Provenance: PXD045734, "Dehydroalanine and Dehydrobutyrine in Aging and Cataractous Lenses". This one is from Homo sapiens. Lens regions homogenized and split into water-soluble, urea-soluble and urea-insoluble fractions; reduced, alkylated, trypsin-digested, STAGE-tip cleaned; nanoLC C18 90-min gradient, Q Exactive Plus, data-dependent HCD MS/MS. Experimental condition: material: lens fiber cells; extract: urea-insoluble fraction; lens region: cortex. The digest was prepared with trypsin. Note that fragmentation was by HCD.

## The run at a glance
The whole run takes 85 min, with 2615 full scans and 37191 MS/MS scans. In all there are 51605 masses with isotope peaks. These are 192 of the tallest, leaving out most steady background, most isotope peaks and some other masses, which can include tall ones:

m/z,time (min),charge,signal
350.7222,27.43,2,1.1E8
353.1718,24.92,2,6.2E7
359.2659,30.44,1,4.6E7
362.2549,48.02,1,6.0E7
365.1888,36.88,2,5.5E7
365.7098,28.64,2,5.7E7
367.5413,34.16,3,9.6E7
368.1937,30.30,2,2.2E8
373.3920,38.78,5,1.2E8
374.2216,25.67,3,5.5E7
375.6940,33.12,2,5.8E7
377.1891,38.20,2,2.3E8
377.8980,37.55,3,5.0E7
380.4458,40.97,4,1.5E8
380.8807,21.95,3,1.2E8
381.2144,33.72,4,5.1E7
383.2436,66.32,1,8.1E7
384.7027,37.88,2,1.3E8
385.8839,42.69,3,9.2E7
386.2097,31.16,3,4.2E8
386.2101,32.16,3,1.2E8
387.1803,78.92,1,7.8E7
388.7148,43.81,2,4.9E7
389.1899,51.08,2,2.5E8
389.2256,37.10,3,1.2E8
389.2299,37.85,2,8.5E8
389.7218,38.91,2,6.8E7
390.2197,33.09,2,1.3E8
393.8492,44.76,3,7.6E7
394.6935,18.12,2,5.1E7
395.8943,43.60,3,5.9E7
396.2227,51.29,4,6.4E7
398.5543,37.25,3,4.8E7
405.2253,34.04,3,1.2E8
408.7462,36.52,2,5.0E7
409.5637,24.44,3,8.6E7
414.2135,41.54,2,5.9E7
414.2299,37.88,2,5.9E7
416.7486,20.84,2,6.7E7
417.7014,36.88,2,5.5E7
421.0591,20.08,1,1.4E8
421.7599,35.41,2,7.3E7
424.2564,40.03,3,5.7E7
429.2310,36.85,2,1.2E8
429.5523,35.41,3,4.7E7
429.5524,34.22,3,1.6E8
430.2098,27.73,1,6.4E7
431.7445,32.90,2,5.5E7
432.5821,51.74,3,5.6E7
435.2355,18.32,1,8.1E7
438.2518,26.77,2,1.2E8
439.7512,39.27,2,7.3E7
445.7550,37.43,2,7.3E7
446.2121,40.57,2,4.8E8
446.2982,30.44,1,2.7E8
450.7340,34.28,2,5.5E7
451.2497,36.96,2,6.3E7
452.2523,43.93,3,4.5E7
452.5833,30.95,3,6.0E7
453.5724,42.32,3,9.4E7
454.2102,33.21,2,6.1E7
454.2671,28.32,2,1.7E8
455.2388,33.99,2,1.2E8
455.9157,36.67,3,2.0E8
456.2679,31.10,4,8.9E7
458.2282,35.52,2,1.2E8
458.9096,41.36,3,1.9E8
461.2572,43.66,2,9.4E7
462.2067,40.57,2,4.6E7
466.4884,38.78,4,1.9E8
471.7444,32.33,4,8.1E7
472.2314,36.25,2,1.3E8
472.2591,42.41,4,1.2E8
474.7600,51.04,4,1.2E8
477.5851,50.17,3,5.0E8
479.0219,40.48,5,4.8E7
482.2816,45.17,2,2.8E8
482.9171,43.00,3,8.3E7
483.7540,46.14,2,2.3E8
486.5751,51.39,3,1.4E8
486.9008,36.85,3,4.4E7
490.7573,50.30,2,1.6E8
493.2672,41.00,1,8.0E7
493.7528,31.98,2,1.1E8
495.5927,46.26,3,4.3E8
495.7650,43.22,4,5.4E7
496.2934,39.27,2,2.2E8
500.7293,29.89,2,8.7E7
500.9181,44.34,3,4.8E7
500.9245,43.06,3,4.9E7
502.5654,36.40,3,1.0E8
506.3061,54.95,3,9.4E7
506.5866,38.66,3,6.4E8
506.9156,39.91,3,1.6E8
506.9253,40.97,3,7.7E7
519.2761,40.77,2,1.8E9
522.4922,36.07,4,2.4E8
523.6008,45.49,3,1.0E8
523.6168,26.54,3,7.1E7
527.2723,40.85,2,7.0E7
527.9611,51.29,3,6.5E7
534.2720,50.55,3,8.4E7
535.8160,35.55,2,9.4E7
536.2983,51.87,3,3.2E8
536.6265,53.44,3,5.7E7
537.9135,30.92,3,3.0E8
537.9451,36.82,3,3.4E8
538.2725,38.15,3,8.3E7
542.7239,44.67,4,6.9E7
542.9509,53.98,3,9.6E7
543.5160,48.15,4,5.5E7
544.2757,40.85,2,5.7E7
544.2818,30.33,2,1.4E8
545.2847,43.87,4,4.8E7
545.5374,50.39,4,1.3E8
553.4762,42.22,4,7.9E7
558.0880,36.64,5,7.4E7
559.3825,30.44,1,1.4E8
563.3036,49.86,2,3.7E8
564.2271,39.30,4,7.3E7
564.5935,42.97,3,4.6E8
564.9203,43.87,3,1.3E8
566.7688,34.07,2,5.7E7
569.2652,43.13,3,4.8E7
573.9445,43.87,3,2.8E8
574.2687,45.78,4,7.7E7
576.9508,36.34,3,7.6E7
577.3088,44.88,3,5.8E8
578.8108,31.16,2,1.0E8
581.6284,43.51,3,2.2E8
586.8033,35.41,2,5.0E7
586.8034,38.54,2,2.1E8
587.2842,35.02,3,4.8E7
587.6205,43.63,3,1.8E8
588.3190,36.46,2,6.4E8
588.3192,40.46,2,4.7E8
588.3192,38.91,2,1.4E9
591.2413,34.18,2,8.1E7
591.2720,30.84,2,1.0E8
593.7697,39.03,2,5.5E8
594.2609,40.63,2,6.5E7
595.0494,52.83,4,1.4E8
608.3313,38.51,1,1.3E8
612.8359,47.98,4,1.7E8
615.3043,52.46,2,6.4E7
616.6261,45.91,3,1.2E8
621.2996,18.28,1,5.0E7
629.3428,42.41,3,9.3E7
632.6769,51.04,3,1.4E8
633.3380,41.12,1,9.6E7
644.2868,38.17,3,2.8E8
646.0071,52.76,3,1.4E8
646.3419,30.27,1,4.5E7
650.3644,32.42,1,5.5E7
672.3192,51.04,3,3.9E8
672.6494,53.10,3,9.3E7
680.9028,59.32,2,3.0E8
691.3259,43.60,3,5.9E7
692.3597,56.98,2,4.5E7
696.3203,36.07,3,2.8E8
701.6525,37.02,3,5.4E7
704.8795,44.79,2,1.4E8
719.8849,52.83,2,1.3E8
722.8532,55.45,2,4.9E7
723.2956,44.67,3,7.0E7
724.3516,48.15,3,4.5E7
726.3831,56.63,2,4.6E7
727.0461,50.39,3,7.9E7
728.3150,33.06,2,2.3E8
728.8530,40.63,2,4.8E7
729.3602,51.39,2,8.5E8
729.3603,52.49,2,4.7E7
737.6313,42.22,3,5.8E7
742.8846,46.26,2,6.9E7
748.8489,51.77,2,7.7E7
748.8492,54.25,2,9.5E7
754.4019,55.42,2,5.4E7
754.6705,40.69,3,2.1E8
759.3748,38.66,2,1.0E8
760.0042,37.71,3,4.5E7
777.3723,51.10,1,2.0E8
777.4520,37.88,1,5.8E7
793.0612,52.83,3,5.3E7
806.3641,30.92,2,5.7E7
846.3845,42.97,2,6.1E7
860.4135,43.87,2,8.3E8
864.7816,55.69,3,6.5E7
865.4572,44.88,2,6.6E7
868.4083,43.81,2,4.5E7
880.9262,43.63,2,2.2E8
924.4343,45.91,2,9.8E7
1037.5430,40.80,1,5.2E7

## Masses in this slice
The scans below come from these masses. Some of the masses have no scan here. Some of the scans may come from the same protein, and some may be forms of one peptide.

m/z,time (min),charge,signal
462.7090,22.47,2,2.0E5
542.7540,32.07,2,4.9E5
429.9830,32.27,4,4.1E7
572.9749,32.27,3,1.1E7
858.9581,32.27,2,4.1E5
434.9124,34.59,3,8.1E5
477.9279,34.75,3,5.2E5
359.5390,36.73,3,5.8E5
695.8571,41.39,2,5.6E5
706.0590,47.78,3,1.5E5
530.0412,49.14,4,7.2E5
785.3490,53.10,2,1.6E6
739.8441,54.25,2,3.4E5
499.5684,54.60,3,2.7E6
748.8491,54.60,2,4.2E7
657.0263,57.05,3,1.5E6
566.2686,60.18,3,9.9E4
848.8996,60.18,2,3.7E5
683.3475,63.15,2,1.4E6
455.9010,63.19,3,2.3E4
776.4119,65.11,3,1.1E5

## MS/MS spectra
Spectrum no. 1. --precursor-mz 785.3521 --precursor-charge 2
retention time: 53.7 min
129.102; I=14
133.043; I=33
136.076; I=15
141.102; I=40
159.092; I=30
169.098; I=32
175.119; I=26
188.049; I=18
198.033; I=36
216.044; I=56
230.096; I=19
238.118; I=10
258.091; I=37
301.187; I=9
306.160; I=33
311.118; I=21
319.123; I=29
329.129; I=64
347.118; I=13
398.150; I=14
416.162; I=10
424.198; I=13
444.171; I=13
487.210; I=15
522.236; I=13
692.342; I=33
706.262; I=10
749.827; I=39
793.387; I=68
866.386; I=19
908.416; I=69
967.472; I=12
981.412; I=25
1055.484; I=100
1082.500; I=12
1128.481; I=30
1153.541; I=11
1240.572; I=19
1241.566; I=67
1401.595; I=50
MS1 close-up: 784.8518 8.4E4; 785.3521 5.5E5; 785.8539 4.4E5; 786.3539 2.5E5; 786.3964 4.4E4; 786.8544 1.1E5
ID: APSWFDTGLSE(cam)M(ox)R, 35%
Explained peaks: 175.119: y(1)+ | 866.386: y(7)+ | 981.412: y(8)+ | 1128.481: y(9)+ | 1401.595: y(11)+ | 749.827: y(12)++ | 169.098: b(2)+ | 238.118: b(3)-H2O+ | 424.198: b(4)-H2O+ | 141.102: a(2)+ | 159.092: Imm-W

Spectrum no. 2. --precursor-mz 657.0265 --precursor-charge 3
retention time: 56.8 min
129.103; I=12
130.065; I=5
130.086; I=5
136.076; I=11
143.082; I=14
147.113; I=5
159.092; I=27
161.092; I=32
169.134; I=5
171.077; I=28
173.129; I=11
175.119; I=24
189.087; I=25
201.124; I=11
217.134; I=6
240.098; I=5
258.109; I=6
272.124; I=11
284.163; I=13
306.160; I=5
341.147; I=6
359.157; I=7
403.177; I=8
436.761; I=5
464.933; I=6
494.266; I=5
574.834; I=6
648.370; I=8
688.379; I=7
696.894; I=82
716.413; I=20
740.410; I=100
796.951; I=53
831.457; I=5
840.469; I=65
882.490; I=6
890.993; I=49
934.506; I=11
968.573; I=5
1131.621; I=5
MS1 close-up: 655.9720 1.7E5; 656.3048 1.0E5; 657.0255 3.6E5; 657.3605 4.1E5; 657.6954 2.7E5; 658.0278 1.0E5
ID: TSTSLSPFYLRPPSFLR, 99%
Explained peaks: 175.119: y(1)+ | 716.413: y(6)+ | 436.761: y(7)++ | 574.834: y(9)++ | 648.370: y(10)++ | 696.894: y(11)++ | 740.410: y(12)++ | 796.951: y(13)++ | 840.469: y(14)++ | 890.993: y(15)++ | 934.506: y(16)++ | 189.087: b(2)+ | 968.573: y(8)-NH3+ | 688.379: y(11)-NH3++ | 831.457: y(14)-H2O++ | 171.077: b(2)-H2O+ | 272.124: b(3)-H2O+ | 359.157: b(4)-H2O+ | 161.092: a(2)+ | 173.129: SL-CO internal | 201.124: SL internal | 136.076: Imm-Y

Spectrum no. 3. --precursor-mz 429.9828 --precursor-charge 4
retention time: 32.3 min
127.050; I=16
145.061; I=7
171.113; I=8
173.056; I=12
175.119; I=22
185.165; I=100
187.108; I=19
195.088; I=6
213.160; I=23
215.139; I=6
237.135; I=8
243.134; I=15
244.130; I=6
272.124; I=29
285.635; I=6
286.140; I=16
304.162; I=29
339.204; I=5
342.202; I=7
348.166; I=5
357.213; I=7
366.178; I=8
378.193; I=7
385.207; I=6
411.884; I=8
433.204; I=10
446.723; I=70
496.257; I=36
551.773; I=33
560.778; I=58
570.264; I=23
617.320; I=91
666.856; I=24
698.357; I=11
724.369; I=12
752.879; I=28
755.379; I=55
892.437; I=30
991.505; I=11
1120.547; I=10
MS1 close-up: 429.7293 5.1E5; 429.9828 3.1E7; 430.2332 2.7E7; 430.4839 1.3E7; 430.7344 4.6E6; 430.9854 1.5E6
ID: VLGDVIEVHGKHEER, 99%
Explained peaks: 175.119: y(1)+ | 304.162: y(2)+ | 433.204: y(3)+ | 570.264: y(4)+ | 285.635: y(4)++ | 698.357: y(5)+ | 755.379: y(6)+ | 378.193: y(6)++ | 892.437: y(7)+ | 446.723: y(7)++ | 991.505: y(8)+ | 496.257: y(8)++ | 1120.547: y(9)+ | 560.778: y(9)++ | 617.320: y(10)++ | 411.884: y(10)+++ | 666.856: y(11)++ | 724.369: y(12)++ | 752.879: y(13)++ | 213.160: b(2)+ | 385.207: b(4)+ | 551.773: y(9)-H2O++ | 185.165: a(2)+ | 357.213: a(4)+ | 145.061: GD-CO internal | 171.113: LG internal | 173.056: GD internal | 195.088: HG internal | 215.139: IE-CO internal | 237.135: VH internal | 243.134: IE internal | 272.124: GDV internal | 286.140: LGD internal | 342.202: VIE internal | 348.166: EVH-H2O internal | 366.178: EVH internal

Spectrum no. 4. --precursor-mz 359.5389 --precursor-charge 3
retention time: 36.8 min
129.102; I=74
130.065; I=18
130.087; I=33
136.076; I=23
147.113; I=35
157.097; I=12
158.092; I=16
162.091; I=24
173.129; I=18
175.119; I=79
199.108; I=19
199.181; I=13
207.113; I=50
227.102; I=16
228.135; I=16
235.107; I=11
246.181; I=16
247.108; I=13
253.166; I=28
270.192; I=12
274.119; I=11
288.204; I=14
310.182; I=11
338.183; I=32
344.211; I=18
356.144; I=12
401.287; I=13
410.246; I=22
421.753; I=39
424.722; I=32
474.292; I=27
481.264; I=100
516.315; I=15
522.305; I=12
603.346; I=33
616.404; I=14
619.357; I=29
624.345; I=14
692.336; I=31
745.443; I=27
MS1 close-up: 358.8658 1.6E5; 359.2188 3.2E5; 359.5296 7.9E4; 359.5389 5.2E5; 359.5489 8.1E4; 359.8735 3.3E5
ID: FSPEELKVK, 99%
Explained peaks: 147.113: y(1)+ | 246.181: y(2)+ | 616.404: y(5)+ | 745.443: y(6)+ | 421.753: y(7)++ | 235.107: b(2)+ | 129.102: y(1)-H2O+ | 130.087: y(1)-NH3+ | 207.113: a(2)+ | 356.144: PEE internal

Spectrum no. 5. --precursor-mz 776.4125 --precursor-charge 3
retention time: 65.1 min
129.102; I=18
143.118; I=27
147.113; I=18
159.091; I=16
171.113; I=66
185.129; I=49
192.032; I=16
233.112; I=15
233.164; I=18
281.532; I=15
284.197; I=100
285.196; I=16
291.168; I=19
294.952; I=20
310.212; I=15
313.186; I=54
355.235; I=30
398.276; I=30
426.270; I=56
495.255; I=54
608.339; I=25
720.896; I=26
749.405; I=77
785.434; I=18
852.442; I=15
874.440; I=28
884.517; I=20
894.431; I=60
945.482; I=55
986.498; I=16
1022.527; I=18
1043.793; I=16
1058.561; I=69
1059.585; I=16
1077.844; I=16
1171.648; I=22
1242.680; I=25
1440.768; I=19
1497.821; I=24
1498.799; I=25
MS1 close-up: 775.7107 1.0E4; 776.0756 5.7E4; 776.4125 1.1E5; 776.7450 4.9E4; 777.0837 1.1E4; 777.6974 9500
ID: not identified

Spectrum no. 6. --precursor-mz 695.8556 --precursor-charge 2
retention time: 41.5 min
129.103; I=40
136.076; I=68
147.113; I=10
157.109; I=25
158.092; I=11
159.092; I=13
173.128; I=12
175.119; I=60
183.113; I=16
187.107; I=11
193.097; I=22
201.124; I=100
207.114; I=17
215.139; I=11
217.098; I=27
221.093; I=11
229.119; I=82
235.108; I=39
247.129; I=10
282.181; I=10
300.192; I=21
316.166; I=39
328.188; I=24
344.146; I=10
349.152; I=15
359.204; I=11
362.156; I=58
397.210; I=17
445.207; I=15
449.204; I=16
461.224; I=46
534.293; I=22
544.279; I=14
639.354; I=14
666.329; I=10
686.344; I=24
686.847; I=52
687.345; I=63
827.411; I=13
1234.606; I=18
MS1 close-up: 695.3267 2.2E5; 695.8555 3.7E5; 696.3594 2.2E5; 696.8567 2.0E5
ID: RP(ox)FFPFHSPSR, 35%
Explained peaks: 175.119: y(1)+ | 359.204: y(3)+ | 827.411: y(7)+ | 1234.606: y(10)+ | 157.109: y(1)-H2O+ | 158.092: y(1)-NH3+ | 686.847: parent-H2O++ | 687.345: parent-NH3++

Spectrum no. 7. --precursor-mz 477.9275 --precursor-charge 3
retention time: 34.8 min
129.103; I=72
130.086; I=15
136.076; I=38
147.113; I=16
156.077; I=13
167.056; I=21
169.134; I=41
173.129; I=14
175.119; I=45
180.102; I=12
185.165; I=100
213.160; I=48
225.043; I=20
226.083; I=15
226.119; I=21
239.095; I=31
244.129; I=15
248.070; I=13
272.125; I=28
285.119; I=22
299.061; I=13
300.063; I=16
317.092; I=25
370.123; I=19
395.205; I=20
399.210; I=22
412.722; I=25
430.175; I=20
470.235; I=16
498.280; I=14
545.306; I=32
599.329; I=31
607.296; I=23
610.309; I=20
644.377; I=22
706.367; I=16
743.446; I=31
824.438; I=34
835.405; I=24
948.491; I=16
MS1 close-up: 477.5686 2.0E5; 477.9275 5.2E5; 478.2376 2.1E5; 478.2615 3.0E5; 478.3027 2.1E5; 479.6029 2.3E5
Against scan 3, this peptide measures about 285.14 Da lighter. Shared peaks include that scan's b(2)+. Shifted by that mass: that scan's y(4)+ to 285.119 (y(2)+ here), y(6)+ to 470.235 (y(4)+ here), y(7)+ to 607.296 (y(5)+ here), y(8)+ to 706.367 (y(6)+ here), y(9)+ to 835.405 (y(7)+ here).
ID: VLGDVIEVHGKHE, 99%
Explained peaks: 285.119: y(2)+ | 470.235: y(4)+ | 607.296: y(5)+ | 706.367: y(6)+ | 835.405: y(7)+ | 948.491: y(8)+ | 610.309: y(11)++ | 213.160: b(2)+ | 395.205: y(3)-H2O+ | 185.165: a(2)+ | 272.125: GDV internal

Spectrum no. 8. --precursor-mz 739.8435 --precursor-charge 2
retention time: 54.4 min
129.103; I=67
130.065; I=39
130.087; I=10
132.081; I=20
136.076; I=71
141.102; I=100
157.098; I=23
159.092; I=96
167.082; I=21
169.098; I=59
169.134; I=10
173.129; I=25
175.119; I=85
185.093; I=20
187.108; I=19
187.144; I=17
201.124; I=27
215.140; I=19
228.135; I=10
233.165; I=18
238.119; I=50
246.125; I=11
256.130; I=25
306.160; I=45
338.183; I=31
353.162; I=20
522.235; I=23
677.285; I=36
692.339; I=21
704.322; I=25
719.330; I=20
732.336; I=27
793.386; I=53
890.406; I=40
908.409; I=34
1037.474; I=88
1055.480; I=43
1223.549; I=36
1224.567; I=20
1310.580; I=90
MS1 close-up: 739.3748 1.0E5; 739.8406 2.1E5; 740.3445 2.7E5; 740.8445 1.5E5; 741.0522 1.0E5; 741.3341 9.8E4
ID: APSWFD(-h2o)TGLSEMR, 90%
Explained peaks: 175.119: y(1)+ | 306.160: y(2)+ | 522.235: y(4)+ | 692.339: y(6)+ | 793.386: y(7)+ | 890.406: y(8)+ | 1037.474: y(9)+ | 1223.549: y(10)+ | 1310.580: y(11)+ | 704.322: y(12)++ | 169.098: b(2)+ | 256.130: b(3)+ | 238.119: b(3)-H2O+ | 141.102: a(2)+ | 228.135: a(3)+ | 157.098: PS-CO internal | 167.082: PS-H2O internal | 173.129: LS-CO internal | 185.093: PS internal | 201.124: LS internal | 159.092: Imm-W

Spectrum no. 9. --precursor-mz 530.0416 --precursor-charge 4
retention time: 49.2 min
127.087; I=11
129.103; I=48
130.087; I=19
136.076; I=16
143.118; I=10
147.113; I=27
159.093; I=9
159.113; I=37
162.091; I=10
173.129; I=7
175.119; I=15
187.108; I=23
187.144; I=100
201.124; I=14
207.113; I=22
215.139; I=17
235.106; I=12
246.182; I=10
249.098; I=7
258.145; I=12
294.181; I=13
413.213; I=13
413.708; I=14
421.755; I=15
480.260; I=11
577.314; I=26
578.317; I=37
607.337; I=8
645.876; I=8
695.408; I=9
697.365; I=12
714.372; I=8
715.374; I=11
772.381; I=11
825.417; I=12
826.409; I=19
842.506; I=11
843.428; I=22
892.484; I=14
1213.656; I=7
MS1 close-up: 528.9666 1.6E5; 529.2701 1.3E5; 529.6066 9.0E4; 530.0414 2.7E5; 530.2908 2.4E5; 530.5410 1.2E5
Relative to scan 4, this peptide measures about 1040.54 Da heavier. The peaks in common include that scan's b(2)+, y(1)+, y(2)+ and y(7)++.
ID: FSVN(deam)LDVKHFSPEELKVK, 80%; alternatively FSVNLDVKHFSPEELKVK with an M+1 precursor, 5%
A deamidated peptide is hard to tell from a heavier isotope of the unmodified one.
Explained peaks under the best match: 147.113: y(1)+ | 246.182: y(2)+ | 842.506: y(7)+ | 421.755: y(7)++ | 1213.656: y(10)+ | 607.337: y(10)++ | 892.484: y(15)++ | 235.106: b(2)+ | 129.103: y(1)-H2O+ | 130.087: y(1)-NH3+ | 207.113: a(2)+ | 480.260: DVKH internal

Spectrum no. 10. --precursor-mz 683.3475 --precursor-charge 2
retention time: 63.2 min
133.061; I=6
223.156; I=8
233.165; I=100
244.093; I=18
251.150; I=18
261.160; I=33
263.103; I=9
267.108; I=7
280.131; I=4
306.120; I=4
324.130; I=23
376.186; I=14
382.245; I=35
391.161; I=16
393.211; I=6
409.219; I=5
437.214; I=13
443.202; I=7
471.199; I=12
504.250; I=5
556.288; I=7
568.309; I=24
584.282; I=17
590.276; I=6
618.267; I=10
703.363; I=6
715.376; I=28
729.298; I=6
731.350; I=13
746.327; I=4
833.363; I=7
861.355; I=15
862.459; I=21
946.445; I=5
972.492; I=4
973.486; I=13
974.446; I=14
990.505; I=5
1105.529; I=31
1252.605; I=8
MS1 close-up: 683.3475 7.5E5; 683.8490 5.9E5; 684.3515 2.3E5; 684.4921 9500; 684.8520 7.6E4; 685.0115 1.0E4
ID: LFDQFFGEHLL, 99%
Explained peaks: 382.245: y(3)+ | 568.309: y(5)+ | 715.376: y(6)+ | 990.505: y(8)+ | 1105.529: y(9)+ | 1252.605: y(10)+ | 261.160: b(2)+ | 376.186: b(3)+ | 504.250: b(4)+ | 972.492: y(8)-H2O+ | 973.486: y(8)-NH3+ | 233.165: a(2)+ | 223.156: HL-CO internal | 244.093: DQ internal | 251.150: HL internal | 263.103: FD internal | 267.108: EH internal | 306.120: GEH-H2O internal | 324.130: GEH internal | 391.161: FDQ internal | 437.214: GEHL internal | 471.199: FGEH internal

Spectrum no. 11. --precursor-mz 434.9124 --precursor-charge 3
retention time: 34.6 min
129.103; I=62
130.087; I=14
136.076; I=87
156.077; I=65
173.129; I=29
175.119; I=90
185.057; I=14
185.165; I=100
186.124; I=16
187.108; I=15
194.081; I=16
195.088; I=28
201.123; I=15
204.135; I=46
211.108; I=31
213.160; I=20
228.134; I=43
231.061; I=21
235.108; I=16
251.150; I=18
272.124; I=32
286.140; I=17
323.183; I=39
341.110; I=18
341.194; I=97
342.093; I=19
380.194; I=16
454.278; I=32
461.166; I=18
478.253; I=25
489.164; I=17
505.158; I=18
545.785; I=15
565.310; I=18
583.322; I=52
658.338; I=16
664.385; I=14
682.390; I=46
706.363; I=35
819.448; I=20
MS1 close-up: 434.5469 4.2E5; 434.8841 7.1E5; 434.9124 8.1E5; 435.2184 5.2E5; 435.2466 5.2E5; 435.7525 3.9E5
Relative to scan 7, the neutral mass is about 129.05 Da lighter. The peaks in common include that scan's b(2)+. Shifted by that mass: scan 7's y(2)+ to 156.077 (y(1)+ here), y(4)+ to 341.194 (y(3)+ here), y(5)+ to 478.253 (y(4)+ here), y(7)+ to 706.363 (y(6)+ here), y(8)+ to 819.448 (y(7)+ here).
ID: VLGDVIEVHGKH, 99%
Explained peaks: 156.077: y(1)+ | 341.194: y(3)+ | 478.253: y(4)+ | 706.363: y(6)+ | 819.448: y(7)+ | 545.785: y(10)++ | 213.160: b(2)+ | 323.183: y(3)-H2O+ | 185.165: a(2)+ | 272.124: GDV internal | 286.140: LGD internal

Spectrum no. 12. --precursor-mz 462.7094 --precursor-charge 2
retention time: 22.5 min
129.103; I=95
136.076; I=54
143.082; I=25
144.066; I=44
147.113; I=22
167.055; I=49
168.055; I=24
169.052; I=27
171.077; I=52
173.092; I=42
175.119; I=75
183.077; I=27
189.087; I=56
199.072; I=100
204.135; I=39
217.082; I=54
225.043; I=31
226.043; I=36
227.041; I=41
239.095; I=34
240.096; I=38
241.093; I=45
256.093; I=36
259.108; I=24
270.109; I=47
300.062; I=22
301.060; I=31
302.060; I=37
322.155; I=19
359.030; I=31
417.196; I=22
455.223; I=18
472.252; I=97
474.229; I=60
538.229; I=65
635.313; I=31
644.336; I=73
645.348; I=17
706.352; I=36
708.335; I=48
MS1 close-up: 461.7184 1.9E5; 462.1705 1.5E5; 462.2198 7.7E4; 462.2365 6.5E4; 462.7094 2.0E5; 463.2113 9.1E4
ID: DTGLSEM(ox)R, 99%
Explained peaks: 175.119: y(1)+ | 322.155: y(2)+ | 538.229: y(4)+ | 708.335: y(6)+ | 217.082: b(2)+ | 474.229: y(4)-CH4SO+ | 644.336: y(6)-CH4SO+ | 199.072: b(2)-H2O+ | 256.093: b(3)-H2O+ | 189.087: a(2)+

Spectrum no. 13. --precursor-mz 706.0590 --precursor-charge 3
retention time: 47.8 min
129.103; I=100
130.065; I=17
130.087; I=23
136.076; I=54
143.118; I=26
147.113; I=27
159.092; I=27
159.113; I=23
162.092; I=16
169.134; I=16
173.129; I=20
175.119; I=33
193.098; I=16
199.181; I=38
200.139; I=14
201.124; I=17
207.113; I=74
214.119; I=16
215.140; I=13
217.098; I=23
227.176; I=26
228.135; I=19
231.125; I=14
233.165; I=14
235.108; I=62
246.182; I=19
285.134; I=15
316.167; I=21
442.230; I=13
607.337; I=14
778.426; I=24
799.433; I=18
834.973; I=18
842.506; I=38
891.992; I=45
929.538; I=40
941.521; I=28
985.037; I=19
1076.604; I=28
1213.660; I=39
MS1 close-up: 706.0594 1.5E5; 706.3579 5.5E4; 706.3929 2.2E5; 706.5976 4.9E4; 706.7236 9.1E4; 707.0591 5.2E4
Against scan 4, this peptide measures about 1039.56 Da heavier. Shared peaks include scan 4's b(2)+, y(1)+ and y(2)+. Moved by the same mass, divided by the ion's charge: scan 4's y(7)++ to 941.521 (y(16)++ here).
ID: FSVNLDVKHFSPEELKVK, 99%
Explained peaks: 147.113: y(1)+ | 246.182: y(2)+ | 842.506: y(7)+ | 929.538: y(8)+ | 1076.604: y(9)+ | 1213.660: y(10)+ | 607.337: y(10)++ | 778.426: y(13)++ | 834.973: y(14)++ | 891.992: y(15)++ | 941.521: y(16)++ | 985.037: y(17)++ | 235.108: b(2)+ | 129.103: y(1)-H2O+ | 130.087: y(1)-NH3+ | 217.098: b(2)-H2O+ | 316.167: b(3)-H2O+ | 207.113: a(2)+ | 200.139: NL-CO internal | 214.119: VN internal | 228.135: NL internal | 285.134: HF internal | 442.230: VNLD internal

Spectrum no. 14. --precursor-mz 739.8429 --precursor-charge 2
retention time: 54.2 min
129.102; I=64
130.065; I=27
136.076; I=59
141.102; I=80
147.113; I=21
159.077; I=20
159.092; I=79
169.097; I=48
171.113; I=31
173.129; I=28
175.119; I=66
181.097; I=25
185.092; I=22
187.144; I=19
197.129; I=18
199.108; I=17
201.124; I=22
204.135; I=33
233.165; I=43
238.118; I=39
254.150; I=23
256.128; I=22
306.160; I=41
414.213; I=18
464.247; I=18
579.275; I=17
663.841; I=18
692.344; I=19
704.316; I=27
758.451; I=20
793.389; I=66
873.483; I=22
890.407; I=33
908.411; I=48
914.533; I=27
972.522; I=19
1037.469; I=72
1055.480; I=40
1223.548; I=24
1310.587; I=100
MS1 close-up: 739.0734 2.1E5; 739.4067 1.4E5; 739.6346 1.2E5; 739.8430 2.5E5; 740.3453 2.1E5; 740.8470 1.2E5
Same precursor as scan 8 and at about the same time. The peaks in common include scan 8's y(2)+, y(6)+, y(7)+, y(8)+, y(9)+, y(10)+, y(11)+ and y(12)++.
ID: APSWFD(-h2o)TGLSEMR, 70%
Explained peaks: 175.119: y(1)+ | 306.160: y(2)+ | 692.344: y(6)+ | 793.389: y(7)+ | 890.407: y(8)+ | 1037.469: y(9)+ | 1223.548: y(10)+ | 1310.587: y(11)+ | 704.316: y(12)++ | 169.097: b(2)+ | 256.128: b(3)+ | 238.118: b(3)-H2O+ | 141.102: a(2)+ | 159.077: TG internal | 171.113: GL internal | 173.129: LS-CO internal | 185.092: PS internal | 201.124: LS internal | 159.092: Imm-W

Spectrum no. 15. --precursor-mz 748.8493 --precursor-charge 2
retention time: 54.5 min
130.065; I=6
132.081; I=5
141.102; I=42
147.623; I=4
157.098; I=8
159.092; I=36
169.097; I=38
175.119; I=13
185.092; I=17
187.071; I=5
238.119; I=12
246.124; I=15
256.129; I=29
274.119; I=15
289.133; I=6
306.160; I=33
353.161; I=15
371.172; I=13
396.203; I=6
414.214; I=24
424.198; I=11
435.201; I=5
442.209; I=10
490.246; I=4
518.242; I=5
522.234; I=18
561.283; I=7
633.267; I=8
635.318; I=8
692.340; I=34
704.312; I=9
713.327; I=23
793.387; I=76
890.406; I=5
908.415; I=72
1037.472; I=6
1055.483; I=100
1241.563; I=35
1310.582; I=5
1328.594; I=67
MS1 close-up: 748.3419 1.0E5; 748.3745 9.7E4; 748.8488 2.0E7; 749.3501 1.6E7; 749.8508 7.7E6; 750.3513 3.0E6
Compared with scan 8, this peptide measures about 18.01 Da heavier. Recurring here: scan 8's b(2)+, b(3)+, y(1)+, y(2)+, y(4)+, y(6)+ and y(7)+. Shifted by that mass, divided by the ion's charge: scan 8's y(8)+ to 908.415, y(9)+ to 1055.483, y(10)+ to 1241.563, y(11)+ to 1328.594, y(12)++ to 713.327.
ID: APSWFDTGLSEMR, 99%
Explained peaks: 175.119: y(1)+ | 306.160: y(2)+ | 435.201: y(3)+ | 522.234: y(4)+ | 635.318: y(5)+ | 692.340: y(6)+ | 793.387: y(7)+ | 908.415: y(8)+ | 1055.483: y(9)+ | 1241.563: y(10)+ | 1328.594: y(11)+ | 713.327: y(12)++ | 169.097: b(2)+ | 256.129: b(3)+ | 442.209: b(4)+ | 289.133: y(2)-NH3+ | 890.406: y(8)-H2O+ | 1037.472: y(9)-H2O+ | 1310.582: y(11)-H2O+ | 238.119: b(3)-H2O+ | 424.198: b(4)-H2O+ | 141.102: a(2)+ | 414.214: a(4)+ | 157.098: PS-CO internal | 185.092: PS internal | 246.124: SW-CO internal | 274.119: SW internal | 353.161: PSW-H2O internal | 371.172: PSW internal | 518.242: PSWF internal | 633.267: PSWFD internal | 159.092: Imm-W

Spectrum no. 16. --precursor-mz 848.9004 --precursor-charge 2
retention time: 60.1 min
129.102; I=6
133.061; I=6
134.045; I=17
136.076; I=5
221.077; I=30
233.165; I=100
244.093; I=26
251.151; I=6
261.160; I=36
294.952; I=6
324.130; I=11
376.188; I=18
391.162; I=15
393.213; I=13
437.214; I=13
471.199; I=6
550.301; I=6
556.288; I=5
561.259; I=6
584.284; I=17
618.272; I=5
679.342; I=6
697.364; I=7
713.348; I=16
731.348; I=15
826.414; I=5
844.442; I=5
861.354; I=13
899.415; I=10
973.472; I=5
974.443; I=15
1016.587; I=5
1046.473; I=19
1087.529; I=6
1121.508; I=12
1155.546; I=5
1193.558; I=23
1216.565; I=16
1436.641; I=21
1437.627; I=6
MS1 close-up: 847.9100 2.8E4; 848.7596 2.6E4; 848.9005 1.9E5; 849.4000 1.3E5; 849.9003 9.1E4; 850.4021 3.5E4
Against scan 10, the neutral mass is about 331.11 Da heavier. Recurring here: scan 10's b(2)+ and b(3)+. Moved by the same mass: that scan's y(3)+ to 713.348 (y(6)+ here), y(5)+ to 899.415 (y(8)+ here), y(6)+ to 1046.473 (y(9)+ here), y(9)+ to 1436.641 (y(12)+ here).
ID: LFDQFFGEHLLESD, 99%
Explained peaks: 134.045: y(1)+ | 221.077: y(2)+ | 713.348: y(6)+ | 899.415: y(8)+ | 1046.473: y(9)+ | 1193.558: y(10)+ | 1436.641: y(12)+ | 261.160: b(2)+ | 376.188: b(3)+ | 1121.508: b(9)+ | 561.259: b(9)++ | 1216.565: b(10)-H2O+ | 233.165: a(2)+ | 244.093: DQ internal | 251.151: HL internal | 324.130: GEH internal | 391.162: FDQ internal | 437.214: GEHL internal | 471.199: FGEH internal

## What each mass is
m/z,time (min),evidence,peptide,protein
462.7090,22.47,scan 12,DTGLSEM(ox)R,CRYAB
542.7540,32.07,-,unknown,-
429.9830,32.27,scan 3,VLGDVIEVHGKHEER,CRYAB
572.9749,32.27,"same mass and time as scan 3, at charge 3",VLGDVIEVHGKHEER,CRYAB
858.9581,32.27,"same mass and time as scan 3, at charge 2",VLGDVIEVHGKHEER,CRYAB
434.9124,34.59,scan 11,VLGDVIEVHGKH,CRYAB
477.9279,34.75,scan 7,VLGDVIEVHGKHE,CRYAB
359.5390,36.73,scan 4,FSPEELKVK,CRYAB
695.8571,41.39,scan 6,RP(ox)FFPFHSPSR (only a guess),"CRYAB, if the peptide is right"
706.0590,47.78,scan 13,FSVNLDVKHFSPEELKVK,CRYAB
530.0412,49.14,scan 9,FSVN(deam)LDVKHFSPEELKVK (uncertain),CRYAB
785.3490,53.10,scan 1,APSWFDTGLSE(cam)M(ox)R (only a guess),"CRYAB, if the peptide is right"
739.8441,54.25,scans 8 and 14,APSWFD(-h2o)TGLSEMR,CRYAB
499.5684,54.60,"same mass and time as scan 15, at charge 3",APSWFDTGLSEMR,CRYAB
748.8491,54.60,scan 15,APSWFDTGLSEMR,CRYAB
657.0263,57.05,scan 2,TSTSLSPFYLRPPSFLR,CRYAB
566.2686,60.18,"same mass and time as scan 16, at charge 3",LFDQFFGEHLLESD,CRYAB
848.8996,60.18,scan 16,LFDQFFGEHLLESD,CRYAB
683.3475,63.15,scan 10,LFDQFFGEHLL,CRYAB
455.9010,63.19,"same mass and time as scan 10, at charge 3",LFDQFFGEHLL,CRYAB
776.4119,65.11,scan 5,unknown,-

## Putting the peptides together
- Scans 2, 3, 4, 7, 8, 9, 10, 11, 12, 13, 15 and 16: 10 peptides of Alpha-crystallin B chain (CRYAB, P02511). These scans cover residues 23-36, 40-69 and 75-107 of its 175 residues. Scans 1, 6 and 14 may belong here too.